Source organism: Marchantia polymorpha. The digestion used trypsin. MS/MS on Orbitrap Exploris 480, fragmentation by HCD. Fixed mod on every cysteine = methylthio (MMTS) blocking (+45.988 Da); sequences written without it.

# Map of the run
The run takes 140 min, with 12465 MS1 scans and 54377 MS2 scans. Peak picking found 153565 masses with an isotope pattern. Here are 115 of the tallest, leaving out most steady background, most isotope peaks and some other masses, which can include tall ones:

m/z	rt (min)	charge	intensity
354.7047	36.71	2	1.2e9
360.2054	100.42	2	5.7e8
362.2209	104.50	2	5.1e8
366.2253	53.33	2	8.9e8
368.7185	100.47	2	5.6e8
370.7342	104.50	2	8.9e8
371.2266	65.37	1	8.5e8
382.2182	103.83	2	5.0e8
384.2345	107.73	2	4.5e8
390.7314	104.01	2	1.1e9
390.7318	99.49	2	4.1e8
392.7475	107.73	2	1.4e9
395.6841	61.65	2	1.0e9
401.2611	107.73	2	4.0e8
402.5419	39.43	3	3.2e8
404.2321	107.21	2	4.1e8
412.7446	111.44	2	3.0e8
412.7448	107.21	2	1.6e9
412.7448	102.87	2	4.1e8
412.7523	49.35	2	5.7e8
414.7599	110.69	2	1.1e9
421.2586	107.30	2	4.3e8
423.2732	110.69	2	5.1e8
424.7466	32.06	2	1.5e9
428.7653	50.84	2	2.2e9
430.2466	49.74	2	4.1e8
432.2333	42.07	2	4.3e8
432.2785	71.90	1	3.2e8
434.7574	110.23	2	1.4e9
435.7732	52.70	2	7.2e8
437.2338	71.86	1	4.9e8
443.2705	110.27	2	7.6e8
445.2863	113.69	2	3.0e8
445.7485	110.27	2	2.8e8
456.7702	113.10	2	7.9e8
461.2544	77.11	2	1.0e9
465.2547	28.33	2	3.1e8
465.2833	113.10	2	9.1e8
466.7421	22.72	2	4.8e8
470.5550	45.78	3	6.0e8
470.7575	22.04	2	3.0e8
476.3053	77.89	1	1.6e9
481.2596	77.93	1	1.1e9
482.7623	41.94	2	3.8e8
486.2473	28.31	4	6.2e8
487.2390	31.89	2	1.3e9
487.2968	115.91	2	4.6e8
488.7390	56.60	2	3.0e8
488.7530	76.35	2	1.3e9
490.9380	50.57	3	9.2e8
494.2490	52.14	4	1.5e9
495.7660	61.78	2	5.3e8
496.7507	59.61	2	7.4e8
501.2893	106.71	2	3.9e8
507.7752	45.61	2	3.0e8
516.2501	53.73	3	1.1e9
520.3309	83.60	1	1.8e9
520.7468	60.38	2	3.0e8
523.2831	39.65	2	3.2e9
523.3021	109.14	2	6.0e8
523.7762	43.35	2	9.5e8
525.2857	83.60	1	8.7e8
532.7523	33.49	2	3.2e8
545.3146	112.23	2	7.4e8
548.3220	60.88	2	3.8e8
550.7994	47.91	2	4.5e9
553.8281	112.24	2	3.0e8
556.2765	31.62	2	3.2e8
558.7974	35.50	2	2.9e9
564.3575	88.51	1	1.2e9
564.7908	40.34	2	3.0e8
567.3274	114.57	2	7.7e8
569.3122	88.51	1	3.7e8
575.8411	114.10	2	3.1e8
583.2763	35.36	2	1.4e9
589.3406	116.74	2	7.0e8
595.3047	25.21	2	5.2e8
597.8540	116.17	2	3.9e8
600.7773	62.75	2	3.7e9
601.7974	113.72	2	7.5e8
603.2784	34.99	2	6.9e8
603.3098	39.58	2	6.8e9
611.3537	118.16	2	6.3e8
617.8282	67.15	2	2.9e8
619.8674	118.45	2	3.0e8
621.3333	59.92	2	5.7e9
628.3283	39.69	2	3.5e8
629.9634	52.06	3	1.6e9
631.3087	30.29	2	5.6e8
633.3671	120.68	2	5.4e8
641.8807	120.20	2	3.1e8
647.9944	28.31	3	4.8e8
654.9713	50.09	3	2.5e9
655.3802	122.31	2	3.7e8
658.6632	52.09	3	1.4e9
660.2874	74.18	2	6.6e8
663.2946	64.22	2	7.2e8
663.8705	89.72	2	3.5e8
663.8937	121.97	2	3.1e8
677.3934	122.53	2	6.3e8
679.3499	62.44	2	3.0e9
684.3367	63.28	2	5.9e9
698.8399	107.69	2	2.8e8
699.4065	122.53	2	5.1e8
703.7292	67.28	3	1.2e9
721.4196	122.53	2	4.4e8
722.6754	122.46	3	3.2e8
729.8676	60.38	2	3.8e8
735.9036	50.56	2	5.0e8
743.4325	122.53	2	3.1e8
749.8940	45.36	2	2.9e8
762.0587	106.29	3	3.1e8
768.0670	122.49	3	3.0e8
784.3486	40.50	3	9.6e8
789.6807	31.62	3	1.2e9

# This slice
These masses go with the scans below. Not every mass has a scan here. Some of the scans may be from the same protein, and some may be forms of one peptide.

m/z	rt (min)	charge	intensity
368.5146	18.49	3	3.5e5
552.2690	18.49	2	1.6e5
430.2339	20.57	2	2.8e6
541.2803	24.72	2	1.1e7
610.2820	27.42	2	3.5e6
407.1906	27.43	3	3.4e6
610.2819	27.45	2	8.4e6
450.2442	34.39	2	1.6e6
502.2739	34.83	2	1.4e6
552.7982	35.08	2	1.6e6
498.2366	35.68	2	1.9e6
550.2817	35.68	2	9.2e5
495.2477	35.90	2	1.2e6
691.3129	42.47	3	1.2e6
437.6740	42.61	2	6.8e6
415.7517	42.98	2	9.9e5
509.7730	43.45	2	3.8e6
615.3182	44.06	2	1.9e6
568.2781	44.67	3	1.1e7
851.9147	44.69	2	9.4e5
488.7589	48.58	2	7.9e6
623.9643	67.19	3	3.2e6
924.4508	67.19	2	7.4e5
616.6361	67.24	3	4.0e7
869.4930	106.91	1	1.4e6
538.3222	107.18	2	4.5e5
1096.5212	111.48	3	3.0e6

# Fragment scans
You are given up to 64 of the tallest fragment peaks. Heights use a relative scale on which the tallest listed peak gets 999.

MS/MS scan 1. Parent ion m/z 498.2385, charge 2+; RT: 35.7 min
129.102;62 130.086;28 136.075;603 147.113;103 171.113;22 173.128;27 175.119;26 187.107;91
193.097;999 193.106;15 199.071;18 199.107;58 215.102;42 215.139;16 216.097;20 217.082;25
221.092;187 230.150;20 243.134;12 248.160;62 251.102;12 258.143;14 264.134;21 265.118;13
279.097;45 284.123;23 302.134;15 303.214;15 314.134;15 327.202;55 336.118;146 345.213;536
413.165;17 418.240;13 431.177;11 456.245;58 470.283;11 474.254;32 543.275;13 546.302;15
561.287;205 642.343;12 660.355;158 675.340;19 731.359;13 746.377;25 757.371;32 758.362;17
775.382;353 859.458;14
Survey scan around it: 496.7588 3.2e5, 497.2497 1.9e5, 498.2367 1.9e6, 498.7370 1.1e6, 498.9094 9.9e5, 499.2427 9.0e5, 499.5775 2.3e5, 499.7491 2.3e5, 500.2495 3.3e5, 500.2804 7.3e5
Rank 1: GYDVSEPTK
Reliability: confident, 99%
Other contenders: none close
From: carbonic anhydrase (AXG93_1865s1160, A0A176WG83)
What each peak is:
| m/z | ion |
|---|---|
| 147.113 | y_1 +K |
| 248.160 | y_2 +T |
| 345.213 | y_3 +P |
| 474.254 | y_4 +E |
| 561.287 | y_5 +S |
| 660.355 | y_6 +V |
| 775.382 | y_7 +D |
| 221.092 | b_2 +GY |
| 336.118 | b_3 +D |
| 129.102 | y_1-H2O |
| 130.086 | y_1-NH3 |
| 230.150 | y_2-H2O |
| 327.202 | y_3-H2O |
| 456.245 | y_4-H2O |
| 543.275 | y_5-H2O |
| 642.343 | y_6-H2O |
| 757.371 | y_7-H2O |
| 758.362 | y_7-NH3 |
| 193.097 | a_2 |
| 171.113 | int(PT-CO) |
| 187.107 | int(VS) |
| 199.071 | int(SE-H2O) |
| 199.107 | int(PT) |
| 215.102 | int(DV) |
| 217.082 | int(SE) |
| 251.102 | int(YD-CO) |
| 279.097 | int(YD) |
| 284.123 | int(DVS-H2O) |
| 302.134 | int(DVS) |
| 314.134 | int(SEP) |
| 431.177 | int(DVSE) |
| 136.075 | Y immonium |

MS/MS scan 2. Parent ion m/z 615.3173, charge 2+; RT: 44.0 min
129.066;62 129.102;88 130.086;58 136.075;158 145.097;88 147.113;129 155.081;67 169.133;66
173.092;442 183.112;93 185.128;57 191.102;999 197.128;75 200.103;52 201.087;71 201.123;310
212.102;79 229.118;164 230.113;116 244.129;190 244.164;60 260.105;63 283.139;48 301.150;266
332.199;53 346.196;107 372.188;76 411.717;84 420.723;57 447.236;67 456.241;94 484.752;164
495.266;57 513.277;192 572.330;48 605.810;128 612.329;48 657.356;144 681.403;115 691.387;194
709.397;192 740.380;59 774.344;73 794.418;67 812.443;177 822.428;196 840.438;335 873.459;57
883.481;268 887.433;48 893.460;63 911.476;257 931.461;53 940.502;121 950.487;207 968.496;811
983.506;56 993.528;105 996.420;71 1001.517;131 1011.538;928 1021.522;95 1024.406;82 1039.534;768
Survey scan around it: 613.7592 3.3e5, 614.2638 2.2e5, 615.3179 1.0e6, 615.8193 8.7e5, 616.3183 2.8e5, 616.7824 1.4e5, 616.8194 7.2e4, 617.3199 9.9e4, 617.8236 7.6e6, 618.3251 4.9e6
Rank 1: EVQRPVMAGATA
Reliability: confident, 99%
Other contenders: none close
From: carbonic anhydrase (AXG93_1865s1160, A0A176WG83)
What each peak is:
| m/z | ion |
|---|---|
| 191.102 | y_2 +TA |
| 873.459 | y_9 |
| 1001.517 | y_10 +Q |
| 229.118 | b_2 +EV |
| 513.277 | b_4 +QR |
| 709.397 | b_6 +PV |
| 840.438 | b_7 +M |
| 420.723 | b_7^2 |
| 911.476 | b_8 +A |
| 456.241 | b_8^2 |
| 968.496 | b_9 +G |
| 484.752 | b_9^2 |
| 1039.534 | b_10 +A |
| 173.092 | y_2-H2O |
| 244.129 | y_3-H2O |
| 301.150 | y_4-H2O |
| 372.188 | y_5-H2O |
| 983.506 | y_10-H2O |
| 495.266 | b_4-H2O |
| 691.387 | b_6-H2O |
| 346.196 | b_6-H2O^2 |
| 822.428 | b_7-H2O |
| 411.717 | b_7-H2O^2 |
| 893.460 | b_8-H2O |
| 447.236 | b_8-H2O^2 |
| 950.487 | b_9-H2O |
| 1021.522 | b_10-H2O |
| 201.123 | a_2 |
| 681.403 | a_6 |
| 812.443 | a_7 |
| 883.481 | a_8 |
| 940.502 | a_9 |
| 1011.538 | a_10 |
| 129.066 | int(AG) |
| 169.133 | int(PV-CO) |
| 197.128 | int(PV) |
| 200.103 | int(AGA) |
| 212.102 | int(GAT-H2O) |
| 230.113 | int(GAT) |
| 260.105 | int(MAG) |

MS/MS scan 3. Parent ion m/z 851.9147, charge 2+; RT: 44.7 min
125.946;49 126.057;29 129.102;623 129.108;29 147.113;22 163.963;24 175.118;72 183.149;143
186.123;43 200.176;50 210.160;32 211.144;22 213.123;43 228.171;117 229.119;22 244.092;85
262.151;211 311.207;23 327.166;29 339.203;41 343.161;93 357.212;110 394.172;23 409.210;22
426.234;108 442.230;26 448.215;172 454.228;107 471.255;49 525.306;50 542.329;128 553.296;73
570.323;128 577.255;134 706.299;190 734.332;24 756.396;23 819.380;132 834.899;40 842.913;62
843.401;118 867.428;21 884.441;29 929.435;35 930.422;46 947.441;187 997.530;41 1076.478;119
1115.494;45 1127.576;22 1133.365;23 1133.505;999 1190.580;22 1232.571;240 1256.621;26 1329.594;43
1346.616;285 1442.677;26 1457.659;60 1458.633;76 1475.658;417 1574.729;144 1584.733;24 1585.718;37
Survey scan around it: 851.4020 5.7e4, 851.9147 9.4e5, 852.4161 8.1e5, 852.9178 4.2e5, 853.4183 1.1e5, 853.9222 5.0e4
Rank 1: KVENVGEQIEEGESR
Reliability: confident, 99%
Other contenders: none close
From: Uncharacterized protein (AXG93_2508s1210, A0A176WDG1)
What each peak is:
| m/z | ion |
|---|---|
| 175.118 | y_1 +R |
| 262.151 | y_2 +S |
| 448.215 | y_4 +GE |
| 577.255 | y_5 +E |
| 706.299 | y_6 +E |
| 819.380 | y_7 +I |
| 947.441 | y_8 +Q |
| 1076.478 | y_9 +E |
| 1133.505 | y_10 +G |
| 1232.571 | y_11 +V |
| 1346.616 | y_12 +N |
| 1475.658 | y_13 +E |
| 1574.729 | y_14 +V |
| 228.171 | b_2 +KV |
| 357.212 | b_3 +E |
| 471.255 | b_4 +N |
| 570.323 | b_5 +V |
| 884.441 | b_8 +GEQ |
| 997.530 | b_9 +I |
| 929.435 | y_8-H2O |
| 930.422 | y_8-NH3 |
| 1115.494 | y_10-H2O |
| 1329.594 | y_12-NH3 |
| 1457.659 | y_13-H2O |
| 1458.633 | y_13-NH3 |
| 210.160 | b_2-H2O |
| 211.144 | b_2-NH3 |
| 339.203 | b_3-H2O |
| 454.228 | b_4-NH3 |
| 553.296 | b_5-NH3 |
| 200.176 | a_2 |
| 542.329 | a_5 |
| 842.913 | parent-H2O^2 |
| 843.401 | parent-NH3^2 |
| 229.119 | int(VE) |
| 244.092 | int(EN) |
| 343.161 | int(VEN) |
| 442.230 | int(VENV) |

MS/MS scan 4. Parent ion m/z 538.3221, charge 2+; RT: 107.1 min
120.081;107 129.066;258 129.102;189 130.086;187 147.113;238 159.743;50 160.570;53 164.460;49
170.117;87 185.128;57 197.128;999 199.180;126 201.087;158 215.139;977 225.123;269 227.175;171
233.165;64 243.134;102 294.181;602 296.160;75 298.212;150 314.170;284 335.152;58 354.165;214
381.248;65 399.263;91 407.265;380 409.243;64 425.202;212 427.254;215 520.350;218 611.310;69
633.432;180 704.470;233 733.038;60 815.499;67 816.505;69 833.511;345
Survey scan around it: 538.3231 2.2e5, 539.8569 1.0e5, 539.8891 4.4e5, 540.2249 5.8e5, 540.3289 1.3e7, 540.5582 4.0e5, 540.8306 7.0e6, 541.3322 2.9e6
Rank 1: EIEALLIFK
Reliability: confident, 99%
Other contenders: none close
From: a variant or close relative of ATP synthase epsilon chain, chloroplastic (atpE, P06285)
What each peak is:
| m/z | ion |
|---|---|
| 147.113 | y_1 +K |
| 294.181 | y_2 +F |
| 407.265 | y_3 +I |
| 520.350 | y_4 +L |
| 633.432 | y_5 +L |
| 704.470 | y_6 +A |
| 833.511 | y_7 +E |
| 243.134 | b_2 +EI |
| 129.102 | y_1-H2O |
| 130.086 | y_1-NH3 |
| 815.499 | y_7-H2O |
| 225.123 | b_2-H2O |
| 354.165 | b_3-H2O |
| 425.202 | b_4-H2O |
| 215.139 | a_2 |
| 185.128 | int(AL) |
| 199.180 | int(LL-CO) |
| 201.087 | int(EA) |
| 227.175 | int(LL) |
| 296.160 | int(IEA-H2O) |
| 298.212 | int(ALL) |
| 314.170 | int(IEA) |
| 427.254 | int(IEAL) |
| 120.081 | F immonium |
| 816.505 | y_7-H2O isotope |

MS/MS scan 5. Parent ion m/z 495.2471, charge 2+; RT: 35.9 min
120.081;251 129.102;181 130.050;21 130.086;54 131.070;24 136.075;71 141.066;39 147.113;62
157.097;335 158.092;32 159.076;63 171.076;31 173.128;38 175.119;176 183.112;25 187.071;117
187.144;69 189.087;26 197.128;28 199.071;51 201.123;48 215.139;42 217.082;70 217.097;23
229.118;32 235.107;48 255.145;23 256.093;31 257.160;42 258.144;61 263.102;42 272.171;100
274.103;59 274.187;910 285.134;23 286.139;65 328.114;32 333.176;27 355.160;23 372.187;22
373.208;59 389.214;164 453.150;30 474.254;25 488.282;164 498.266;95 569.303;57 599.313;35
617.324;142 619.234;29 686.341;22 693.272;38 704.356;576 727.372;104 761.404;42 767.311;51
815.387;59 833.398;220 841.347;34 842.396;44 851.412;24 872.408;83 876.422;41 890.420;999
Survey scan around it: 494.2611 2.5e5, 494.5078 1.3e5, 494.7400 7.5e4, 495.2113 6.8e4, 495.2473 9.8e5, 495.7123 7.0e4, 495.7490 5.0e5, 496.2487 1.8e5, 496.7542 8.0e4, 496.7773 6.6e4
Rank 1: VGESEVDVR
Reliability: confident, 99%
Other contenders: none close
From: PX domain-containing protein (AXG93_2145s1210, A0A176W022)
What each peak is:
| m/z | ion |
|---|---|
| 175.119 | y_1 +R |
| 274.187 | y_2 +V |
| 389.214 | y_3 +D |
| 488.282 | y_4 +V |
| 617.324 | y_5 +E |
| 704.356 | y_6 +S |
| 833.398 | y_7 +E |
| 890.420 | y_8 +G |
| 157.097 | b_2 +VG |
| 286.139 | b_3 +E |
| 158.092 | y_1-NH3 |
| 257.160 | y_2-NH3 |
| 372.187 | y_3-NH3 |
| 599.313 | y_5-H2O |
| 686.341 | y_6-H2O |
| 872.408 | y_8-H2O |
| 355.160 | b_4-H2O |
| 129.102 | a_2 |
| 258.144 | a_3 |
| 159.076 | int(GE-CO) |
| 187.071 | int(GE) |
| 189.087 | int(ES-CO) |
| 199.071 | int(ES-H2O) |
| 201.123 | int(EV-CO) |
| 217.082 | int(ES) |
| 229.118 | int(EV) |
| 256.093 | int(GES-H2O) |
| 274.103 | int(GES) |

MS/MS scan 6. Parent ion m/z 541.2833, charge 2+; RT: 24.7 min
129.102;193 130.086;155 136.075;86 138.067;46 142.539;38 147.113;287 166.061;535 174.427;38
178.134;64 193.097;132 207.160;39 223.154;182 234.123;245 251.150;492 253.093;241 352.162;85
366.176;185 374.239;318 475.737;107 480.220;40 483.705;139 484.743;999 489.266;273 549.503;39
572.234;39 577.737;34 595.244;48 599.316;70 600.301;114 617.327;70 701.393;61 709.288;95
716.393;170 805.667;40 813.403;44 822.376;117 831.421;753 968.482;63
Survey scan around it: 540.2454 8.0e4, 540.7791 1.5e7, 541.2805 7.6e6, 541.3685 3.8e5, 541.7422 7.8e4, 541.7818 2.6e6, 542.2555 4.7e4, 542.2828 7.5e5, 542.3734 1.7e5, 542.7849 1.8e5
Rank 1: IHDVQN[Deamidated]GGIK
Reliability: confident, 99%
Other contenders: none close
From: Nodulin-like domain-containing protein (Mp_6g00260, A0AAF6BLZ9)
What each peak is:
| m/z | ion |
|---|---|
| 147.113 | y_1 +K |
| 374.239 | y_4 +GGI |
| 489.266 | y_5 +N[Deamidated] |
| 617.327 | y_6 +Q |
| 716.393 | y_7 +V |
| 831.421 | y_8 +D |
| 968.482 | y_9 +H |
| 484.743 | y_9^2 |
| 251.150 | b_2 +IH |
| 366.176 | b_3 +D |
| 822.376 | b_8 |
| 129.102 | y_1-H2O |
| 130.086 | y_1-NH3 |
| 600.301 | y_6-NH3 |
| 813.403 | y_8-H2O |
| 475.737 | y_9-H2O^2 |
| 223.154 | a_2 |
| 253.093 | int(HD) |
| 352.162 | int(HDV) |
| 480.220 | int(HDVQ) |

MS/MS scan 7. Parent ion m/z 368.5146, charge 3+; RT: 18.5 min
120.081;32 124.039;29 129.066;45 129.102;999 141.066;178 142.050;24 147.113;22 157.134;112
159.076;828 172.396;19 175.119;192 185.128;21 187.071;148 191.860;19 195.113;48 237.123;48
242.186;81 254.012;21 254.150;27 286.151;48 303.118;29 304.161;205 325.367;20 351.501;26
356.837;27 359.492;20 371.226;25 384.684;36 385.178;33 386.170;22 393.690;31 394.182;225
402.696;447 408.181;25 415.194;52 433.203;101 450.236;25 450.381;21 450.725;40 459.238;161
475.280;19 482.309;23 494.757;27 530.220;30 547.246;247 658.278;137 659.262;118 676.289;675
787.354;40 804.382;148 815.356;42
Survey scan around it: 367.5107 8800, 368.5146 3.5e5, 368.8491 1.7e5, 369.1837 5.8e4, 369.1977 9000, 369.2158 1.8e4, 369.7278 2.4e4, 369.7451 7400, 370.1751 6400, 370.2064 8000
Rank 1: DALKENEER
Reliability: confident, 99%
Other contenders: none close
From: Nodulin-like domain-containing protein (Mp_6g00260, A0AAF6BLZ9)
What each peak is:
| m/z | ion |
|---|---|
| 175.119 | y_1 +R |
| 304.161 | y_2 +E |
| 433.203 | y_3 +E |
| 547.246 | y_4 +N |
| 676.289 | y_5 +E |
| 804.382 | y_6 +K |
| 402.696 | y_6^2 |
| 459.238 | y_7^2 +L |
| 494.757 | y_8^2 +A |
| 187.071 | b_2 +DA |
| 286.151 | y_2-H2O |
| 415.194 | y_3-H2O |
| 530.220 | y_4-NH3 |
| 658.278 | y_5-H2O |
| 659.262 | y_5-NH3 |
| 787.354 | y_6-NH3 |
| 393.690 | y_6-H2O^2 |
| 394.182 | y_6-NH3^2 |
| 450.236 | y_7-H2O^2 |
| 450.725 | y_7-NH3^2 |
| 159.076 | a_2 |
| 157.134 | int(AL-CO) |
| 185.128 | int(AL) |
| 242.186 | int(LK) |
| 371.226 | int(LKE) |

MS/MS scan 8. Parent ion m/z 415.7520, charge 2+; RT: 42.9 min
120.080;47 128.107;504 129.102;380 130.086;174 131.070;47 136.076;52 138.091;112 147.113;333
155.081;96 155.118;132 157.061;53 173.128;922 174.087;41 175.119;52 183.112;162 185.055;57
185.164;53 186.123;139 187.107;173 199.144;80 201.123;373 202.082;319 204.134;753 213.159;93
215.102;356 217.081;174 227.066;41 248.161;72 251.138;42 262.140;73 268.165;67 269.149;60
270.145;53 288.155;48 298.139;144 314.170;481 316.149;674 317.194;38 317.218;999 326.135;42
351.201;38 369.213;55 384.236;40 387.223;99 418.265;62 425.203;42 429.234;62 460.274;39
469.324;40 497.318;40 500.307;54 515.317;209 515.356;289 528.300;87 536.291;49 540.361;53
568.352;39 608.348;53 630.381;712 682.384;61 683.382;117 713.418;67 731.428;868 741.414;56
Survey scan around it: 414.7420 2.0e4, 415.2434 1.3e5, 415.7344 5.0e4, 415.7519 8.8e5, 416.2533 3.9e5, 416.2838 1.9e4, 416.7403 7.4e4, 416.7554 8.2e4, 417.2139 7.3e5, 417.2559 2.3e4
Rank 1: VTDVVLGK
Reliability: confident, 99%
Other contenders: none close
From: PX domain-containing protein (AXG93_2145s1210, A0A176W022)
What each peak is:
| m/z | ion |
|---|---|
| 147.113 | y_1 +K |
| 204.134 | y_2 +G |
| 317.218 | y_3 +L |
| 515.356 | y_5 +VV |
| 630.381 | y_6 +D |
| 731.428 | y_7 +T |
| 201.123 | b_2 +VT |
| 316.149 | b_3 +D |
| 129.102 | y_1-H2O |
| 130.086 | y_1-NH3 |
| 186.123 | y_2-H2O |
| 187.107 | y_2-NH3 |
| 713.418 | y_7-H2O |
| 183.112 | b_2-H2O |
| 298.139 | b_3-H2O |
| 173.128 | a_2 |
| 288.155 | a_3 |
| 185.164 | int(VL-CO) |
| 199.144 | int(VV) |
| 213.159 | int(VL) |
| 215.102 | int(DV) |
| 217.081 | int(TD) |
| 314.170 | int(DVV) |

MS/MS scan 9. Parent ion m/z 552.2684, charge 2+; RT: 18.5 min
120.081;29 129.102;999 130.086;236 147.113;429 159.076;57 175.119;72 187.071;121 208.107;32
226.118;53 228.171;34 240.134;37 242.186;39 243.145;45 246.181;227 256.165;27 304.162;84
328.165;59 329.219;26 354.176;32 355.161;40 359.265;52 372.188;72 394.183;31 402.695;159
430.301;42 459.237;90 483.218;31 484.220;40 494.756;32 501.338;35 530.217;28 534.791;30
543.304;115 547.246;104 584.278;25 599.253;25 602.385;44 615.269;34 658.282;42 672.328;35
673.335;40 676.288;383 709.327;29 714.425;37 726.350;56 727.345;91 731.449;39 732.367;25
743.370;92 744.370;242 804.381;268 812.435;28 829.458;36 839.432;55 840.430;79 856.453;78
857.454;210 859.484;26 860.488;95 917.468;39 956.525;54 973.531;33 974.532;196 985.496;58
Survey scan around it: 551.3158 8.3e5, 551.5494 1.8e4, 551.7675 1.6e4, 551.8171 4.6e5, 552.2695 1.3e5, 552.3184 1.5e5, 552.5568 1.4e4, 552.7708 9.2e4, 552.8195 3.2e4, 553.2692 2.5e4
Same neutral mass as scan 7, at another charge and at about the same time. The peaks in common include that scan's y_1, y_2, y_4, y_5, y_6, y_6^2, y_7^2 and y_8^2.
Rank 1: DALKENEER
Reliability: confident, 99%
Other contenders: none close
From: Nodulin-like domain-containing protein (Mp_6g00260, A0AAF6BLZ9)
What each peak is:
| m/z | ion |
|---|---|
| 175.119 | y_1 +R |
| 304.162 | y_2 +E |
| 547.246 | y_4 +NE |
| 676.288 | y_5 +E |
| 804.381 | y_6 +K |
| 402.695 | y_6^2 |
| 917.468 | y_7 +L |
| 459.237 | y_7^2 |
| 494.756 | y_8^2 +A |
| 187.071 | b_2 +DA |
| 530.217 | y_4-NH3 |
| 658.282 | y_5-H2O |
| 394.183 | y_6-NH3^2 |
| 159.076 | a_2 |
Probably co-isolated: KNEQTAAIVK [z=2] - y_1 147.113, b_2 243.145, y_2 246.181, y_3 359.265, b_3 372.188, y_4 430.301, y_5 501.338, y_6 602.385, b_6 672.328, b_7 743.370, b_8 856.453, y_8 859.484, y_9 973.531

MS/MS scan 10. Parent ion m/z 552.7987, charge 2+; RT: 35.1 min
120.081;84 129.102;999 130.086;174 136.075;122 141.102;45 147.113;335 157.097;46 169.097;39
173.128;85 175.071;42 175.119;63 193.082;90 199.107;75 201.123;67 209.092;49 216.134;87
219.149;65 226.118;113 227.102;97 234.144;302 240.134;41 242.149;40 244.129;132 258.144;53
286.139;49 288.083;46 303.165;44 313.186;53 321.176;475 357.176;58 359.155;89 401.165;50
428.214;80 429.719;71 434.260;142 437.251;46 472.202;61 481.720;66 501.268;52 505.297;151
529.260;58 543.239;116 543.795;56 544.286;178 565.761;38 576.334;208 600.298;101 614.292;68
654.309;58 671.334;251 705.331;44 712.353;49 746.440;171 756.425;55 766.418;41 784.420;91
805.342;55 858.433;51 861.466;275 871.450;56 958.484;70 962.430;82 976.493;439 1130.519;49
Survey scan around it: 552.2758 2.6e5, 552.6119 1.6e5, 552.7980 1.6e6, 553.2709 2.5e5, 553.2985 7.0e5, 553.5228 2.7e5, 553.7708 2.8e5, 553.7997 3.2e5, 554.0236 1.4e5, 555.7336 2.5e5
Rank 1: KDDGLAAISSK
Reliability: confident, 99%
Other contenders: none close
From: Uncharacterized protein (AXG93_2508s1210, A0A176WDG1)
What each peak is:
| m/z | ion |
|---|---|
| 147.113 | y_1 +K |
| 234.144 | y_2 +S |
| 321.176 | y_3 +S |
| 434.260 | y_4 +I |
| 505.297 | y_5 +A |
| 576.334 | y_6 +A |
| 746.440 | y_8 +GL |
| 861.466 | y_9 +D |
| 976.493 | y_10 +D |
| 244.129 | b_2 +KD |
| 359.155 | b_3 +D |
| 529.260 | b_5 +GL |
| 600.298 | b_6 +A |
| 671.334 | b_7 +A |
| 784.420 | b_8 +I |
| 871.450 | b_9 +S |
| 958.484 | b_10 +S |
| 129.102 | y_1-H2O |
| 130.086 | y_1-NH3 |
| 303.165 | y_3-H2O |
| 226.118 | b_2-H2O |
| 227.102 | b_2-NH3 |
| 654.309 | b_7-NH3 |
| 216.134 | a_2 |
| 501.268 | a_5 |
| 756.425 | a_8 |
| 543.795 | parent-H2O^2 |
| 544.286 | parent-NH3^2 |
| 173.128 | int(IS-CO) |
| 175.071 | int(SS) |
| 201.123 | int(IS) |
| 242.149 | int(GLA) |
| 286.139 | int(DGL) |
| 288.083 | int(DDG) |
| 313.186 | int(GLAA) |
| 357.176 | int(DGLA) |
| 401.165 | int(DDGL) |

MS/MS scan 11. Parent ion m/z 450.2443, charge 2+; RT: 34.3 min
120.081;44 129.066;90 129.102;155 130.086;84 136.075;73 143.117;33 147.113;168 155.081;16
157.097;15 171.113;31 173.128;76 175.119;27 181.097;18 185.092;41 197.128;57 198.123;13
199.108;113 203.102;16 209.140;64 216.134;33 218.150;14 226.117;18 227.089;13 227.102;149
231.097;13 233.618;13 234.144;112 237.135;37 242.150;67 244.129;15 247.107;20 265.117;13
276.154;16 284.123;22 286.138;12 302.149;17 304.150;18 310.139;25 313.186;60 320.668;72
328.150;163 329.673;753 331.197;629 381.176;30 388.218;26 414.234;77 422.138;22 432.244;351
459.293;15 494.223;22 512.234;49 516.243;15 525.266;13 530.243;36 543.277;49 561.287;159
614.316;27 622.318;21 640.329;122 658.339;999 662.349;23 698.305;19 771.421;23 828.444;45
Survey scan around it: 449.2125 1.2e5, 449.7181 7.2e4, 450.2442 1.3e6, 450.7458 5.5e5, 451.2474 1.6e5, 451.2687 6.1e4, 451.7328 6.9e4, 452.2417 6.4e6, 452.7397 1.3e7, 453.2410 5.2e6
Rank 1: AGLPETPSK
Reliability: confident, 99%
Other contenders: none close
From: Nodulin-like domain-containing protein (Mp_6g00260, A0AAF6BLZ9)
What each peak is:
| m/z | ion |
|---|---|
| 147.113 | y_1 +K |
| 234.144 | y_2 +S |
| 331.197 | y_3 +P |
| 432.244 | y_4 +T |
| 561.287 | y_5 +E |
| 658.339 | y_6 +P |
| 329.673 | y_6^2 |
| 771.421 | y_7 +L |
| 828.444 | y_8 +G |
| 129.066 | b_2 +AG |
| 242.150 | b_3 +L |
| 129.102 | y_1-H2O |
| 130.086 | y_1-NH3 |
| 216.134 | y_2-H2O |
| 313.186 | y_3-H2O |
| 414.234 | y_4-H2O |
| 543.277 | y_5-H2O |
| 640.329 | y_6-H2O |
| 320.668 | y_6-H2O^2 |
| 143.117 | int(GL-CO) |
| 157.097 | int(PS-CO) |
| 171.113 | int(GL) |
| 181.097 | int(TP-H2O) |
| 185.092 | int(PS) |
| 199.108 | int(TP) |
| 203.102 | int(ET-CO) |
| 227.102 | int(PE) |
| 231.097 | int(ET) |
| 286.138 | int(TPS) |
| 310.139 | int(PET-H2O) |
| 328.150 | int(PET) |
| 512.234 | int(PETPS) |

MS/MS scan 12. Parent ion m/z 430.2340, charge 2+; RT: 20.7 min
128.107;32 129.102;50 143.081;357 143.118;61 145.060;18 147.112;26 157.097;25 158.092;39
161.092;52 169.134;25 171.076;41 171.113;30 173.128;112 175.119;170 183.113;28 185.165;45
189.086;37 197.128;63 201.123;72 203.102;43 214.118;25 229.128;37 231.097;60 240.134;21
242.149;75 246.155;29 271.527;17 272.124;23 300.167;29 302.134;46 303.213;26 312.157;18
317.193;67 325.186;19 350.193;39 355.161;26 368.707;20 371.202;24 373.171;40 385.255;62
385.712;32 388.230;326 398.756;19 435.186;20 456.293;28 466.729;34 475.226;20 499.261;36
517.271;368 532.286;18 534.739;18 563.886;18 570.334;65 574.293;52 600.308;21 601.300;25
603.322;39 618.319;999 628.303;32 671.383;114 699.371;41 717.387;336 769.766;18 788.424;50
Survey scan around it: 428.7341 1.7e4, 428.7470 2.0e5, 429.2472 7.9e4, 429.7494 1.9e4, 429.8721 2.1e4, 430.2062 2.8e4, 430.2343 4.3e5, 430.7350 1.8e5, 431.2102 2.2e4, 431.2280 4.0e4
Rank 1: AAVTEAAAR
Reliability: confident, 99%
Other contenders: none close
From: Uncharacterized protein (AXG93_2508s1210, A0A176WDG1)
What each peak is:
| m/z | ion |
|---|---|
| 175.119 | y_1 +R |
| 246.155 | y_2 +A |
| 317.193 | y_3 +A |
| 388.230 | y_4 +A |
| 517.271 | y_5 +E |
| 618.319 | y_6 +T |
| 717.387 | y_7 +V |
| 788.424 | y_8 +A |
| 143.081 | b_2 +AA |
| 242.149 | b_3 +V |
| 158.092 | y_1-NH3 |
| 229.128 | y_2-NH3 |
| 300.167 | y_3-NH3 |
| 371.202 | y_4-NH3 |
| 499.261 | y_5-H2O |
| 600.308 | y_6-H2O |
| 699.371 | y_7-H2O |
| 350.193 | y_7-H2O^2 |
| 385.712 | y_8-H2O^2 |
| 325.186 | b_4-H2O |
| 143.118 | int(AV-CO) |
| 171.113 | int(AV) |
| 173.128 | int(VT-CO) |
| 183.113 | int(VT-H2O) |
| 201.123 | int(VT) |
| 203.102 | int(TE-CO) |
| 214.118 | int(AAA) |
| 231.097 | int(TE) |
| 272.124 | int(EAA) |
| 302.134 | int(TEA) |
| 373.171 | int(TEAA) |

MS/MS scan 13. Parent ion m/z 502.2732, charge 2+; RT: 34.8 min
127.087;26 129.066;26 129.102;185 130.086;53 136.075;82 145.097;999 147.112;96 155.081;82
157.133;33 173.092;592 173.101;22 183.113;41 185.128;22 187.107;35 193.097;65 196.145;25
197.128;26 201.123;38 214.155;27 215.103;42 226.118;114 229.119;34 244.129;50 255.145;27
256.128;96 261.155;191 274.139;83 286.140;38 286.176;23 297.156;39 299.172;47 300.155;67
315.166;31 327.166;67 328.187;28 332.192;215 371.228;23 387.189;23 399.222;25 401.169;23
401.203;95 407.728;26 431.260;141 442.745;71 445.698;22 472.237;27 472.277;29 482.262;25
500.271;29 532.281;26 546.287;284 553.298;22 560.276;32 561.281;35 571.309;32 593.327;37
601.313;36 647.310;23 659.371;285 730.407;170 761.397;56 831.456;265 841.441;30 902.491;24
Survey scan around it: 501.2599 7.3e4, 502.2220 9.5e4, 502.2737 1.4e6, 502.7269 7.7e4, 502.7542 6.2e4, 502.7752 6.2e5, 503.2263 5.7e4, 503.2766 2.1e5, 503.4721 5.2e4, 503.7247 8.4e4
Rank 1: TATAIDVANK
Reliability: confident, 99%
Other contenders: none close
From: Nodulin-like domain-containing protein (Mp_6g00260, A0AAF6BLZ9)
What each peak is:
| m/z | ion |
|---|---|
| 147.112 | y_1 +K |
| 261.155 | y_2 +N |
| 332.192 | y_3 +A |
| 431.260 | y_4 +V |
| 546.287 | y_5 +D |
| 659.371 | y_6 +I |
| 730.407 | y_7 +A |
| 831.456 | y_8 +T |
| 902.491 | y_9 +A |
| 173.092 | b_2 +TA |
| 274.139 | b_3 +T |
| 129.102 | y_1-H2O |
| 130.086 | y_1-NH3 |
| 244.129 | y_2-NH3 |
| 315.166 | y_3-NH3 |
| 442.745 | y_9-H2O^2 |
| 155.081 | b_2-H2O |
| 256.128 | b_3-H2O |
| 327.166 | b_4-H2O |
| 145.097 | a_2 |
| 157.133 | int(AI-CO) |
| 185.128 | int(AI) |
| 187.107 | int(DV-CO) |
| 201.123 | int(ID-CO) |
| 215.103 | int(DV) |
| 229.119 | int(ID) |
| 286.140 | int(DVA) |
| 286.176 | int(TAI) |
| 300.155 | int(AID) |
| 328.187 | int(IDV) |
| 399.222 | int(AIDV) |
| 401.203 | int(TAID) |

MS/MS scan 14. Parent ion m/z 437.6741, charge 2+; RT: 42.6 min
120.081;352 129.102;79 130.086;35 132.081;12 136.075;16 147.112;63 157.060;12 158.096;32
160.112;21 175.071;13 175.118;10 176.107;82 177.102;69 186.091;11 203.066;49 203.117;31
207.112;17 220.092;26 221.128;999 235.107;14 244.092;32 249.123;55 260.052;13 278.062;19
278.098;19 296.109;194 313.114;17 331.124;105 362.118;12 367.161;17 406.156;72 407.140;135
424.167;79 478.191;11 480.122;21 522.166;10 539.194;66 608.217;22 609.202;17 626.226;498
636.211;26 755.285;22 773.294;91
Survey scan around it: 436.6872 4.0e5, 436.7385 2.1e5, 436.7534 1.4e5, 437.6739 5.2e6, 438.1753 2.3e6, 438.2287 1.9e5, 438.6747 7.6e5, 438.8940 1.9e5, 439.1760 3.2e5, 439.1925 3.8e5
Rank 1: TFSDQCK
Reliability: confident, 99%
Other contenders: none close
From: carbonic anhydrase (AXG93_1865s1160, A0A176WG83)
What each peak is:
| m/z | ion |
|---|---|
| 147.112 | y_1 +K |
| 296.109 | y_2 +C |
| 424.167 | y_3 +Q |
| 539.194 | y_4 +D |
| 626.226 | y_5 +S |
| 773.294 | y_6 +F |
| 249.123 | b_2 +TF |
| 129.102 | y_1-H2O |
| 130.086 | y_1-NH3 |
| 278.098 | y_2-H2O |
| 406.156 | y_3-H2O |
| 407.140 | y_3-NH3 |
| 522.166 | y_4-NH3 |
| 608.217 | y_5-H2O |
| 609.202 | y_5-NH3 |
| 755.285 | y_6-H2O |
| 221.128 | a_2 |
| 175.071 | int(SD-CO) |
| 203.066 | int(SD) |
| 207.112 | int(FS-CO) |
| 235.107 | int(FS) |
| 244.092 | int(DQ) |
| 278.062 | int(QC) |
| 313.114 | int(SDQ-H2O) |
| 331.124 | int(SDQ) |
| 478.191 | int(FSDQ) |
| 480.122 | int(SDQC) |
| 120.081 | F immonium |

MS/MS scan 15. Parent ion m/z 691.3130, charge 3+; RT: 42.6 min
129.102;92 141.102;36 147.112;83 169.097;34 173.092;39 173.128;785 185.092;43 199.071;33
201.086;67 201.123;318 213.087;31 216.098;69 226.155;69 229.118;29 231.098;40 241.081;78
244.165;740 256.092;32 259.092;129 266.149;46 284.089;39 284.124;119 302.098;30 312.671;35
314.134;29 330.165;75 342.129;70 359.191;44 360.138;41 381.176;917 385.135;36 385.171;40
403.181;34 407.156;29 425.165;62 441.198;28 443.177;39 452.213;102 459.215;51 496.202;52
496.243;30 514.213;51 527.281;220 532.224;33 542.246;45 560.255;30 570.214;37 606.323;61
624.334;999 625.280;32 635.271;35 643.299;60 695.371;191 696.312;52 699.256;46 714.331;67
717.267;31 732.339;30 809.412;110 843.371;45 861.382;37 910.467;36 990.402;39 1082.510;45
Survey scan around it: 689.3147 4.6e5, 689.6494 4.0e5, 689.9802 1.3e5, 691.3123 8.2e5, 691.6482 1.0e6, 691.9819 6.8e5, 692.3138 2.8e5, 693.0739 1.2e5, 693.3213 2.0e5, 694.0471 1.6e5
Rank 1: TVEETTAEEGDTNAPPADPK
Reliability: confident, 99%
Other contenders: none close
From: Uncharacterized protein (AXG93_2508s1210, A0A176WDG1)
What each peak is:
| m/z | ion |
|---|---|
| 147.112 | y_1 +K |
| 244.165 | y_2 +P |
| 359.191 | y_3 +D |
| 527.281 | y_5 +PA |
| 624.334 | y_6 +P |
| 312.671 | y_6^2 |
| 695.371 | y_7 +A |
| 809.412 | y_8 +N |
| 910.467 | y_9 +T |
| 1082.510 | y_11 +GD |
| 201.123 | b_2 +TV |
| 330.165 | b_3 +E |
| 560.255 | b_5 +ET |
| 732.339 | b_7 +TA |
| 861.382 | b_8 +E |
| 129.102 | y_1-H2O |
| 226.155 | y_2-H2O |
| 606.323 | y_6-H2O |
| 441.198 | b_4-H2O |
| 542.246 | b_5-H2O |
| 714.331 | b_7-H2O |
| 843.371 | b_8-H2O |
| 173.128 | a_2 |
| 141.102 | int(AP-CO) |
| 169.097 | int(AP) |
| 173.092 | int(TA) |
| 185.092 | int(DP-CO) |
| 201.086 | int(AE) |
| 213.087 | int(DP) |
| 216.098 | int(TN) |
| 229.118 | int(VE) |
| 231.098 | int(ET) |
| 241.081 | int(EE-H2O) |
| 259.092 | int(EE) |
| 266.149 | int(APP) |
| 284.089 | int(EGD-H2O) |
| 284.124 | int(PAD) |
| 302.098 | int(EGD) |
| 342.129 | int(EET-H2O) |
| 360.138 | int(EET) |
| 381.176 | int(PPAD) |
| 403.181 | int(ETTA) |

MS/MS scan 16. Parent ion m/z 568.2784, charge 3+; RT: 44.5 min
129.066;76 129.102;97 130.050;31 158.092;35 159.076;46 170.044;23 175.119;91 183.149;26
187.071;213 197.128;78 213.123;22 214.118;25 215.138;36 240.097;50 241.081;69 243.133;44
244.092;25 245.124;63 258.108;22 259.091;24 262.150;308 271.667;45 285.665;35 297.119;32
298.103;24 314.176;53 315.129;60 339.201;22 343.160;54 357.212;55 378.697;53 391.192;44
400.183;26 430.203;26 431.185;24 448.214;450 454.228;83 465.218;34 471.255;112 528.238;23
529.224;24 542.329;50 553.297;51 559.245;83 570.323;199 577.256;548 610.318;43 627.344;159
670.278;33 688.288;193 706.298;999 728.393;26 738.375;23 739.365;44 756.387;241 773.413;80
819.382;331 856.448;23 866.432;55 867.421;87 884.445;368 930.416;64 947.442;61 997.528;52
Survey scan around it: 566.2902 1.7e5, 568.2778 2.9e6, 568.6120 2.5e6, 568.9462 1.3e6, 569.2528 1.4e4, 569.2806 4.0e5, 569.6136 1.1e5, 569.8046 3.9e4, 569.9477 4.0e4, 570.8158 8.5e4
The same neutral mass as scan 3, at another charge and at about the same time. The peaks in common include scan 3's b_9, y_1, y_2, y_4, y_5, y_6, y_7 and y_8.
Rank 1: KVENVGEQIEEGESR
Reliability: confident, 99%
Other contenders: none close
From: Uncharacterized protein (AXG93_2508s1210, A0A176WDG1)
What each peak is:
| m/z | ion |
|---|---|
| 175.119 | y_1 +R |
| 262.150 | y_2 +S |
| 391.192 | y_3 +E |
| 448.214 | y_4 +G |
| 577.256 | y_5 +E |
| 706.298 | y_6 +E |
| 819.382 | y_7 +I |
| 947.442 | y_8 +Q |
| 357.212 | b_3 +KVE |
| 471.255 | b_4 +N |
| 570.323 | b_5 +V |
| 285.665 | b_5^2 |
| 627.344 | b_6 +G |
| 314.176 | b_6^2 |
| 756.387 | b_7 +E |
| 378.697 | b_7^2 |
| 884.445 | b_8 +Q |
| 997.528 | b_9 +I |
| 158.092 | y_1-NH3 |
| 245.124 | y_2-NH3 |
| 430.203 | y_4-H2O |
| 431.185 | y_4-NH3 |
| 559.245 | y_5-H2O |
| 688.288 | y_6-H2O |
| 930.416 | y_8-NH3 |
| 465.218 | y_8-H2O^2 |
| 339.201 | b_3-H2O |
| 454.228 | b_4-NH3 |
| 553.297 | b_5-NH3 |
| 610.318 | b_6-NH3 |
| 738.375 | b_7-H2O |
| 739.365 | b_7-NH3 |
| 866.432 | b_8-H2O |
| 867.421 | b_8-NH3 |
| 542.329 | a_5 |
| 728.393 | a_7 |
| 856.448 | a_8 |
| 159.076 | int(GE-CO) |
| 187.071 | int(GE) |
| 214.118 | int(NV) |
| 215.138 | int(IE-CO) |
| 240.097 | int(EQ-H2O) |
| 241.081 | int(EE-H2O) |
| 243.133 | int(IE) |
| 244.092 | int(EN) |
| 258.108 | int(EQ) |
| 259.091 | int(EE) |
| 297.119 | int(GEQ-H2O) |
| 315.129 | int(GEQ) |
| 343.160 | int(VEN) |
| 400.183 | int(ENVG) |

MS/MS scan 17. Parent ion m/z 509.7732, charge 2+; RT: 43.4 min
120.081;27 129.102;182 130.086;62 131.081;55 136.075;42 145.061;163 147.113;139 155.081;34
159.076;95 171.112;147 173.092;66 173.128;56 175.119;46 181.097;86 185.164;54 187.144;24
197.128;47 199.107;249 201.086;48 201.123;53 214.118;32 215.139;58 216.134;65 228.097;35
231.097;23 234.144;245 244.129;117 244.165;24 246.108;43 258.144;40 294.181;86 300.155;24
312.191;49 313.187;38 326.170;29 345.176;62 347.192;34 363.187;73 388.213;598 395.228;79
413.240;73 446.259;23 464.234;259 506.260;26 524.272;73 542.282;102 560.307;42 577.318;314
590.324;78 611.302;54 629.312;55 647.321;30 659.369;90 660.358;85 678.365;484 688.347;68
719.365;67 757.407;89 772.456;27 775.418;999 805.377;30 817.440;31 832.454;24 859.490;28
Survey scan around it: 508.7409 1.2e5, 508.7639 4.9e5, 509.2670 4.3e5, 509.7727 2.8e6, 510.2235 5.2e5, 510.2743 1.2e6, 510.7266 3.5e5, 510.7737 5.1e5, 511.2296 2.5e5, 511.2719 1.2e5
Rank 1: SGVPTLTESK
Reliability: confident, 99%
Other contenders: none close
From: Uncharacterized protein (AXG93_2508s1210, A0A176WDG1)
What each peak is:
| m/z | ion |
|---|---|
| 147.113 | y_1 +K |
| 234.144 | y_2 +S |
| 363.187 | y_3 +E |
| 464.234 | y_4 +T |
| 577.318 | y_5 +L |
| 678.365 | y_6 +T |
| 775.418 | y_7 +P |
| 388.213 | y_7^2 |
| 145.061 | b_2 +SG |
| 244.129 | b_3 +V |
| 129.102 | y_1-H2O |
| 130.086 | y_1-NH3 |
| 345.176 | y_3-H2O |
| 660.358 | y_6-H2O |
| 757.407 | y_7-H2O |
| 216.134 | a_3 |
| 171.112 | int(PT-CO) |
| 181.097 | int(PT-H2O) |
| 187.144 | int(TL-CO) |
| 197.128 | int(VP) |
| 199.107 | int(PT) |
| 215.139 | int(TL) |
| 231.097 | int(TE) |
| 294.181 | int(PTL-H2O) |
| 312.191 | int(PTL) |
| 413.240 | int(PTLT) |
| 542.282 | int(PTLTE) |
| 629.312 | int(PTLTES) |
Probably co-isolated: ADLESTNLR [z=2] - y_1 175.119, b_3 300.155, y_5 590.324, y_6 719.365, y_7 832.454

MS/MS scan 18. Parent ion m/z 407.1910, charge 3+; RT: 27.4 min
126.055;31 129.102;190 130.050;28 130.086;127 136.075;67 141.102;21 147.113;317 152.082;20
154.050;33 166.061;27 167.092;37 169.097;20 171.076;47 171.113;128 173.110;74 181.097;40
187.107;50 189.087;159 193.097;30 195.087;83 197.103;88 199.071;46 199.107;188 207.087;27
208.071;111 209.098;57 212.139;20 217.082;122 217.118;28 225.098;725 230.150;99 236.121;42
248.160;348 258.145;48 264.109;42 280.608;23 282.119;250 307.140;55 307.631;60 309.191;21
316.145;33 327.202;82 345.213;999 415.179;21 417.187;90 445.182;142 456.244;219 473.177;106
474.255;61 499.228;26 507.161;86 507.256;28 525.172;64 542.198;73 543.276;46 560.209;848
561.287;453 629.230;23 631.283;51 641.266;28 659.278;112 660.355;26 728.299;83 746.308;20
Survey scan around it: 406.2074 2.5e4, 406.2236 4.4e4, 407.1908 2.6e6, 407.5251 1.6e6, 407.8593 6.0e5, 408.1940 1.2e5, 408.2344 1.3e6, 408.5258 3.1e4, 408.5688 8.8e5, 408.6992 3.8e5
Compared with scan 1, the neutral mass is about 224.09 Da heavier. Recurring here: scan 1's y_1, y_2, y_3, y_4, y_5 and y_6. Shifted by that mass: scan 1's b_2 to 445.182 (b_4 here), b_3 to 560.209 (b_5 here).
Rank 1: SHGYDVSEPTK
Reliability: confident, 99%
Other contenders: none close
From: carbonic anhydrase (AXG93_1865s1160, A0A176WG83)
What each peak is:
| m/z | ion |
|---|---|
| 147.113 | y_1 +K |
| 248.160 | y_2 +T |
| 345.213 | y_3 +P |
| 173.110 | y_3^2 |
| 474.255 | y_4 +E |
| 561.287 | y_5 +S |
| 660.355 | y_6 +V |
| 225.098 | b_2 +SH |
| 282.119 | b_3 +G |
| 445.182 | b_4 +Y |
| 560.209 | b_5 +D |
| 280.608 | b_5^2 |
| 659.278 | b_6 +V |
| 746.308 | b_7 +S |
| 129.102 | y_1-H2O |
| 130.086 | y_1-NH3 |
| 230.150 | y_2-H2O |
| 327.202 | y_3-H2O |
| 456.244 | y_4-H2O |
| 543.276 | y_5-H2O |
| 207.087 | b_2-H2O |
| 264.109 | b_3-H2O |
| 542.198 | b_5-H2O |
| 641.266 | b_6-H2O |
| 728.299 | b_7-H2O |
| 197.103 | a_2 |
| 417.187 | a_4 |
| 631.283 | a_6 |
| 167.092 | int(HG-CO) |
| 169.097 | int(VS-H2O) |
| 171.113 | int(PT-CO) |
| 181.097 | int(PT-H2O) |
| 187.107 | int(VS) |
| 189.087 | int(SE-CO) |
| 195.087 | int(HG) |
| 199.071 | int(SE-H2O) |
| 199.107 | int(PT) |
| 217.082 | int(SE) |
| 415.179 | int(SEPT) |
| 473.177 | int(HGYD) |
| 136.075 | Y immonium |

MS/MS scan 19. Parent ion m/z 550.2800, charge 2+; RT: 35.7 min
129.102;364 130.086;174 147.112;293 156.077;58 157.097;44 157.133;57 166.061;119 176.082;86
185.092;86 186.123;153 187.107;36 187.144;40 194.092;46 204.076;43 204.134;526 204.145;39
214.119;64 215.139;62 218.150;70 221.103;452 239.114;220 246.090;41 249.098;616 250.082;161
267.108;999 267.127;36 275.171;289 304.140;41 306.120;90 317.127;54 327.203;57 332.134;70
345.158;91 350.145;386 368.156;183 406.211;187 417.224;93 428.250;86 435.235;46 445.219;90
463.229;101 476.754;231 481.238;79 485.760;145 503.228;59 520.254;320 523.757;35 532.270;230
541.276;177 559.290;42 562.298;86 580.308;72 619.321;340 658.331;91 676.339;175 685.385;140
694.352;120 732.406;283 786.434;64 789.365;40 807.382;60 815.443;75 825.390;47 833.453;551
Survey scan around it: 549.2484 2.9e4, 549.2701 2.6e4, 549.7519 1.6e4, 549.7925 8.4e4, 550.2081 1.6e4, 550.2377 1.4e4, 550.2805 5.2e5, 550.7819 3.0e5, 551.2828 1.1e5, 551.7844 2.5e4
Rank 1: EHTLVNMAGK
Reliability: confident, 99%
Other contenders: none close
From: carbonic anhydrase (AXG93_1865s1160, A0A176WG83)
What each peak is:
| m/z | ion |
|---|---|
| 147.112 | y_1 +K |
| 204.134 | y_2 +G |
| 275.171 | y_3 +A |
| 406.211 | y_4 +M |
| 520.254 | y_5 +N |
| 619.321 | y_6 +V |
| 732.406 | y_7 +L |
| 833.453 | y_8 +T |
| 485.760 | y_9^2 +H |
| 267.108 | b_2 +EH |
| 368.156 | b_3 +T |
| 481.238 | b_4 +L |
| 580.308 | b_5 +V |
| 694.352 | b_6 +N |
| 825.390 | b_7 +M |
| 129.102 | y_1-H2O |
| 130.086 | y_1-NH3 |
| 186.123 | y_2-H2O |
| 187.107 | y_2-NH3 |
| 503.228 | y_5-NH3 |
| 815.443 | y_8-H2O |
| 476.754 | y_9-H2O^2 |
| 249.098 | b_2-H2O |
| 350.145 | b_3-H2O |
| 463.229 | b_4-H2O |
| 562.298 | b_5-H2O |
| 676.339 | b_6-H2O |
| 807.382 | b_7-H2O |
| 239.114 | a_2 |
| 541.276 | parent-H2O^2 |
| 187.144 | int(TL-CO) |
| 214.119 | int(VN) |
| 215.139 | int(TL) |
| 246.090 | int(NM) |
| 317.127 | int(NMA) |
| 327.203 | int(LVN) |
| 345.158 | int(VNM) |
| 428.250 | int(TLVN) |

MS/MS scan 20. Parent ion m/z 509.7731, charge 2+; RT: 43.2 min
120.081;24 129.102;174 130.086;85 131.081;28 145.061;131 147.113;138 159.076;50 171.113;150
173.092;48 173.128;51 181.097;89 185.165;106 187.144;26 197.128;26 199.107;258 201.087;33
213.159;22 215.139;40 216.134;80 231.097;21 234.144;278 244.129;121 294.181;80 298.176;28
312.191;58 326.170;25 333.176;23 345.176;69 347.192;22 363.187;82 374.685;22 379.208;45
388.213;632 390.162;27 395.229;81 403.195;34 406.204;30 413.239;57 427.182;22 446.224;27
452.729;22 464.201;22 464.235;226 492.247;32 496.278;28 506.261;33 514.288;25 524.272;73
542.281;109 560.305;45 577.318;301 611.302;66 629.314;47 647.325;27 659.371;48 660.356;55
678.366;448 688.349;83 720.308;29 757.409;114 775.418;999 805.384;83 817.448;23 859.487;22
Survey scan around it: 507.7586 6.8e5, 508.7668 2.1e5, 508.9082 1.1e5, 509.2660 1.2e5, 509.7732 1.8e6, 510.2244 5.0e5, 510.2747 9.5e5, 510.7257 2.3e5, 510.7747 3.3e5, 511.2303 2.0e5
The same precursor as scan 17 and at about the same time. The peaks in common include that scan's y_1, y_2, y_3, y_4, y_5, y_6, y_7 and y_7^2.
Rank 1: SGVPTLTESK
Reliability: confident, 99%
Other contenders: none close
From: Uncharacterized protein (AXG93_2508s1210, A0A176WDG1)
What each peak is:
| m/z | ion |
|---|---|
| 147.113 | y_1 +K |
| 234.144 | y_2 +S |
| 363.187 | y_3 +E |
| 464.235 | y_4 +T |
| 577.318 | y_5 +L |
| 678.366 | y_6 +T |
| 775.418 | y_7 +P |
| 388.213 | y_7^2 |
| 145.061 | b_2 +SG |
| 244.129 | b_3 +V |
| 129.102 | y_1-H2O |
| 130.086 | y_1-NH3 |
| 345.176 | y_3-H2O |
| 446.224 | y_4-H2O |
| 660.356 | y_6-H2O |
| 757.409 | y_7-H2O |
| 379.208 | y_7-H2O^2 |
| 216.134 | a_3 |
| 171.113 | int(PT-CO) |
| 181.097 | int(PT-H2O) |
| 187.144 | int(TL-CO) |
| 197.128 | int(VP) |
| 199.107 | int(PT) |
| 215.139 | int(TL) |
| 231.097 | int(TE) |
| 294.181 | int(PTL-H2O) |
| 298.176 | int(VPT) |
| 312.191 | int(PTL) |
| 413.239 | int(PTLT) |
| 542.281 | int(PTLTE) |
| 629.314 | int(PTLTES) |

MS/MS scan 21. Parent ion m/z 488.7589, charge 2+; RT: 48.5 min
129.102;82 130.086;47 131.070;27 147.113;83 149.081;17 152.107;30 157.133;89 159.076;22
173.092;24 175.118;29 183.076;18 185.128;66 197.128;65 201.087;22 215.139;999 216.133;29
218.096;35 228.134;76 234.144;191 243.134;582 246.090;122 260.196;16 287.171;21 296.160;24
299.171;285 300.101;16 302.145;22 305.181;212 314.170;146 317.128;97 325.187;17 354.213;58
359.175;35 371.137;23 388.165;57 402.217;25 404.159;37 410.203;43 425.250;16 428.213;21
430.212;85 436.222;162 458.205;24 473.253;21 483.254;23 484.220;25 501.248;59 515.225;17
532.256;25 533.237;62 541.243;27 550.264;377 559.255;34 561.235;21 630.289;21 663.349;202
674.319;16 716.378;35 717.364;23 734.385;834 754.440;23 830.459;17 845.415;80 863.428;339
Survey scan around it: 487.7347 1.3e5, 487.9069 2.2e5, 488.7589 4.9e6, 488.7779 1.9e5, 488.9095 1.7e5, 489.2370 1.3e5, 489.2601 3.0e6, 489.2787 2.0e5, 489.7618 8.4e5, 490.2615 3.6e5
Rank 1: LEAINMASK
Reliability: confident, 99%
Other contenders: none close
From: ATP synthase epsilon chain, chloroplastic (atpE, P06285)
What each peak is:
| m/z | ion |
|---|---|
| 147.113 | y_1 +K |
| 234.144 | y_2 +S |
| 305.181 | y_3 +A |
| 436.222 | y_4 +M |
| 550.264 | y_5 +N |
| 663.349 | y_6 +I |
| 734.385 | y_7 +A |
| 863.428 | y_8 +E |
| 243.134 | b_2 +LE |
| 314.170 | b_3 +A |
| 129.102 | y_1-H2O |
| 130.086 | y_1-NH3 |
| 216.133 | y_2-H2O |
| 287.171 | y_3-H2O |
| 532.256 | y_5-H2O |
| 533.237 | y_5-NH3 |
| 716.378 | y_7-H2O |
| 717.364 | y_7-NH3 |
| 845.415 | y_8-H2O |
| 296.160 | b_3-H2O |
| 215.139 | a_2 |
| 157.133 | int(AI-CO) |
| 159.076 | int(AS) |
| 173.092 | int(EA-CO) |
| 183.076 | int(EA-H2O) |
| 185.128 | int(AI) |
| 201.087 | int(EA) |
| 218.096 | int(NM-CO) |
| 228.134 | int(IN) |
| 246.090 | int(NM) |
| 299.171 | int(AIN) |
| 317.128 | int(NMA) |
| 359.175 | int(INM) |
| 404.159 | int(NMAS) |
| 428.213 | int(EAIN) |
| 430.212 | int(AINM) |

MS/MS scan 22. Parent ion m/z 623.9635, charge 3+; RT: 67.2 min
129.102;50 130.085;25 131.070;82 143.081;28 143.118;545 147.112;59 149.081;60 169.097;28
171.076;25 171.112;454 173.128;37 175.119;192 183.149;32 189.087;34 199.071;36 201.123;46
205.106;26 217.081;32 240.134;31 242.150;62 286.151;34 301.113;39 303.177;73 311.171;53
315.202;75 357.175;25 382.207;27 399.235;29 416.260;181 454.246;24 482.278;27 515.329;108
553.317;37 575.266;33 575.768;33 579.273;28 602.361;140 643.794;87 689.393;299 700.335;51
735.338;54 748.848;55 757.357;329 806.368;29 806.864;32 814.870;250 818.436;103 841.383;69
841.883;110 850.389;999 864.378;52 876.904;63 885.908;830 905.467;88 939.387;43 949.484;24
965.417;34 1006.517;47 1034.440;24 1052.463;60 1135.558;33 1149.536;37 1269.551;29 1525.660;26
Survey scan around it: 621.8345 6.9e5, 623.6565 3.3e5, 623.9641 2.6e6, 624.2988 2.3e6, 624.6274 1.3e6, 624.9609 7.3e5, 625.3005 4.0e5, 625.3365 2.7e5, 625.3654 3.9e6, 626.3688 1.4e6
Rank 1: VAADNIEETSESSVLQR, carrying a sodium ion in place of a proton (+21.982 Da) at an undetermined site
Reliability: probable, 90%
Other contenders: none close
From: carbonic anhydrase (AXG93_1865s1160, A0A176WG83)
What each peak is:
| m/z | ion |
|---|---|
| 175.119 | y_1 +R |
| 303.177 | y_2 +Q |
| 416.260 | y_3 +L |
| 515.329 | y_4 +V |
| 602.361 | y_5 +S |
| 689.393 | y_6 +S |
| 818.436 | y_7 +E |
| 905.467 | y_8 +S |
| 1006.517 | y_9 +T |
| 1135.558 | y_10 +E |
| 643.794 | y_11^2 +E[Cation:Na] |
| 700.335 | y_12^2 +I |
| 757.357 | y_13^2 +N |
| 814.870 | y_14^2 +D |
| 850.389 | y_15^2 +A |
| 885.908 | y_16^2 +A |
| 171.112 | b_2 +VA |
| 242.150 | b_3 +A |
| 357.175 | b_4 +D |
| 965.417 | b_9 |
| 286.151 | y_2-NH3 |
| 399.235 | y_3-NH3 |
| 1269.551 | y_11-NH3 |
| 748.848 | y_13-NH3^2 |
| 841.383 | y_15-H2O^2 |
| 841.883 | y_15-NH3^2 |
| 876.904 | y_16-H2O^2 |
| 1034.440 | b_10-H2O |
| 143.118 | a_2 |
| 143.081 | int(AA) |
| 171.076 | int(TS-H2O) |
| 189.087 | int(TS) |
| 199.071 | int(SE-H2O) |
| 217.081 | int(SE) |
| 301.113 | int(ADN) |

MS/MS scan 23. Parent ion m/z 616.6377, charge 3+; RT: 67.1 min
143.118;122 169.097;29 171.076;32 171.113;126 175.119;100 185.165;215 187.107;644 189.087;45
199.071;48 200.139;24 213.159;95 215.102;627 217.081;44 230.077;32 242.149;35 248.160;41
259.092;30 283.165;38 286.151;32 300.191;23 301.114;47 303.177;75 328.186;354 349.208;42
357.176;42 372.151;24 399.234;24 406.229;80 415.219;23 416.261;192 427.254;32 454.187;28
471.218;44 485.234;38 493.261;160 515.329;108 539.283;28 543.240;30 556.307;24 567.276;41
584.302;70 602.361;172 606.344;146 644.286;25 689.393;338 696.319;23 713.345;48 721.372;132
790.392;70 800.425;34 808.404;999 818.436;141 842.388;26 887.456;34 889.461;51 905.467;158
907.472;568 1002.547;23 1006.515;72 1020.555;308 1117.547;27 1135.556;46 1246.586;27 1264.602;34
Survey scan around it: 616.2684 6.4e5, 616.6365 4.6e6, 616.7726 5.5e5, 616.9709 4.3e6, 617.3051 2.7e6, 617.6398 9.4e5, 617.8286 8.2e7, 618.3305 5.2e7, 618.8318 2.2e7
Relative to scan 22, this peptide measures about 21.98 Da lighter. Recurring here: that scan's y_3, y_4, y_5, y_6, y_7, y_8, y_9 and y_10.
Rank 1: VAADNIEETSESSVLQR
Reliability: confident, 99%
Other contenders: none close
From: carbonic anhydrase (AXG93_1865s1160, A0A176WG83)
What each peak is:
| m/z | ion |
|---|---|
| 175.119 | y_1 +R |
| 303.177 | y_2 +Q |
| 416.261 | y_3 +L |
| 515.329 | y_4 +V |
| 602.361 | y_5 +S |
| 689.393 | y_6 +S |
| 818.436 | y_7 +E |
| 905.467 | y_8 +S |
| 1006.515 | y_9 +T |
| 1135.556 | y_10 +E |
| 1264.602 | y_11 +E |
| 171.113 | b_2 +VA |
| 242.149 | b_3 +A |
| 357.176 | b_4 +D |
| 471.218 | b_5 +N |
| 584.302 | b_6 +I |
| 713.345 | b_7 +E |
| 842.388 | b_8 +E |
| 286.151 | y_2-NH3 |
| 399.234 | y_3-NH3 |
| 800.425 | y_7-H2O |
| 887.456 | y_8-H2O |
| 1117.547 | y_10-H2O |
| 1246.586 | y_11-H2O |
| 567.276 | b_6-NH3 |
| 696.319 | b_7-NH3 |
| 143.118 | a_2 |
| 556.307 | a_6 |
| 300.191 | int(SVL) |
| 301.114 | int(ADN) |
| 372.151 | int(AADN) |

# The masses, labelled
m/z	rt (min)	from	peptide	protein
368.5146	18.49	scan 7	DALKENEER	Nodulin-like domain-containing protein (A0AAF6BLZ9)
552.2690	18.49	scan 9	DALKENEER	Nodulin-like domain-containing protein (A0AAF6BLZ9)
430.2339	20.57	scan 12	AAVTEAAAR	Uncharacterized protein (A0A176WDG1)
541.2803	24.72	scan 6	IHDVQN[Deamidated]GGIK	Nodulin-like domain-containing protein (A0AAF6BLZ9)
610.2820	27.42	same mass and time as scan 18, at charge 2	SHGYDVSEPTK	carbonic anhydrase (A0A176WG83)
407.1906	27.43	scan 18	SHGYDVSEPTK	carbonic anhydrase (A0A176WG83)
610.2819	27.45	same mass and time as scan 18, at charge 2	SHGYDVSEPTK	carbonic anhydrase (A0A176WG83)
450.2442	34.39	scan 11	AGLPETPSK	Nodulin-like domain-containing protein (A0AAF6BLZ9)
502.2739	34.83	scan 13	TATAIDVANK	Nodulin-like domain-containing protein (A0AAF6BLZ9)
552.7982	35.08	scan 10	KDDGLAAISSK	Uncharacterized protein (A0A176WDG1)
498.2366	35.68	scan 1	GYDVSEPTK	carbonic anhydrase (A0A176WG83)
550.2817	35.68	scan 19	EHTLVNMAGK	carbonic anhydrase (A0A176WG83)
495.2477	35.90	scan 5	VGESEVDVR	PX domain-containing protein (A0A176W022)
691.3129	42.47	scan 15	TVEETTAEEGDTNAPPADPK	Uncharacterized protein (A0A176WDG1)
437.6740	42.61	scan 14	TFSDQCK	carbonic anhydrase (A0A176WG83)
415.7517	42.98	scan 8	VTDVVLGK	PX domain-containing protein (A0A176W022)
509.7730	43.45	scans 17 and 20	SGVPTLTESK	Uncharacterized protein (A0A176WDG1)
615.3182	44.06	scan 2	EVQRPVMAGATA	carbonic anhydrase (A0A176WG83)
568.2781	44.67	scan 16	KVENVGEQIEEGESR	Uncharacterized protein (A0A176WDG1)
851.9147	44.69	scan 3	KVENVGEQIEEGESR	Uncharacterized protein (A0A176WDG1)
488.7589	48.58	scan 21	LEAINMASK	atpE
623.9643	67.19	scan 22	VAADNIEETSESSVLQR and a sodium ion in place of a proton (+21.982 Da), position not fixed by the fragments	carbonic anhydrase (A0A176WG83)
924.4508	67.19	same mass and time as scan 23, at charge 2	VAADNIEETSESSVLQR	carbonic anhydrase (A0A176WG83)
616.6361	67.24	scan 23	VAADNIEETSESSVLQR	carbonic anhydrase (A0A176WG83)
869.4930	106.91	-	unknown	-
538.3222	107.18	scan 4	EIEALLIFK	a variant or close relative of atpE
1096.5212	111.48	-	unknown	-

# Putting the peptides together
- Scans 1, 2, 14, 18, 19, 22 and 23: 6 peptides of carbonic anhydrase (AXG93_1865s1160, A0A176WG83). These scans cover residues 121-148, 280-296 and 343-354 of its 354 residues.
- Scans 3, 10, 12, 15, 16, 17 and 20: 5 peptides of Uncharacterized protein (AXG93_2508s1210, A0A176WDG1). These scans cover residues 8-18, 247-271, 303-322 and 346-354 of its 375 residues.
- Scans 4 and 21: 2 peptides of ATP synthase epsilon chain, chloroplastic (atpE, P06285) or of its close relatives.
- Scans 5 and 8: 2 peptides of PX domain-containing protein (AXG93_2145s1210, A0A176W022). These scans cover residues 181-188 and 334-342 of its 439 residues.
- Scans 6, 7, 9, 11 and 13: 4 peptides of Nodulin-like domain-containing protein (Mp_6g00260, A0AAF6BLZ9). These scans cover residues 303-331 and 571-579 of its 623 residues.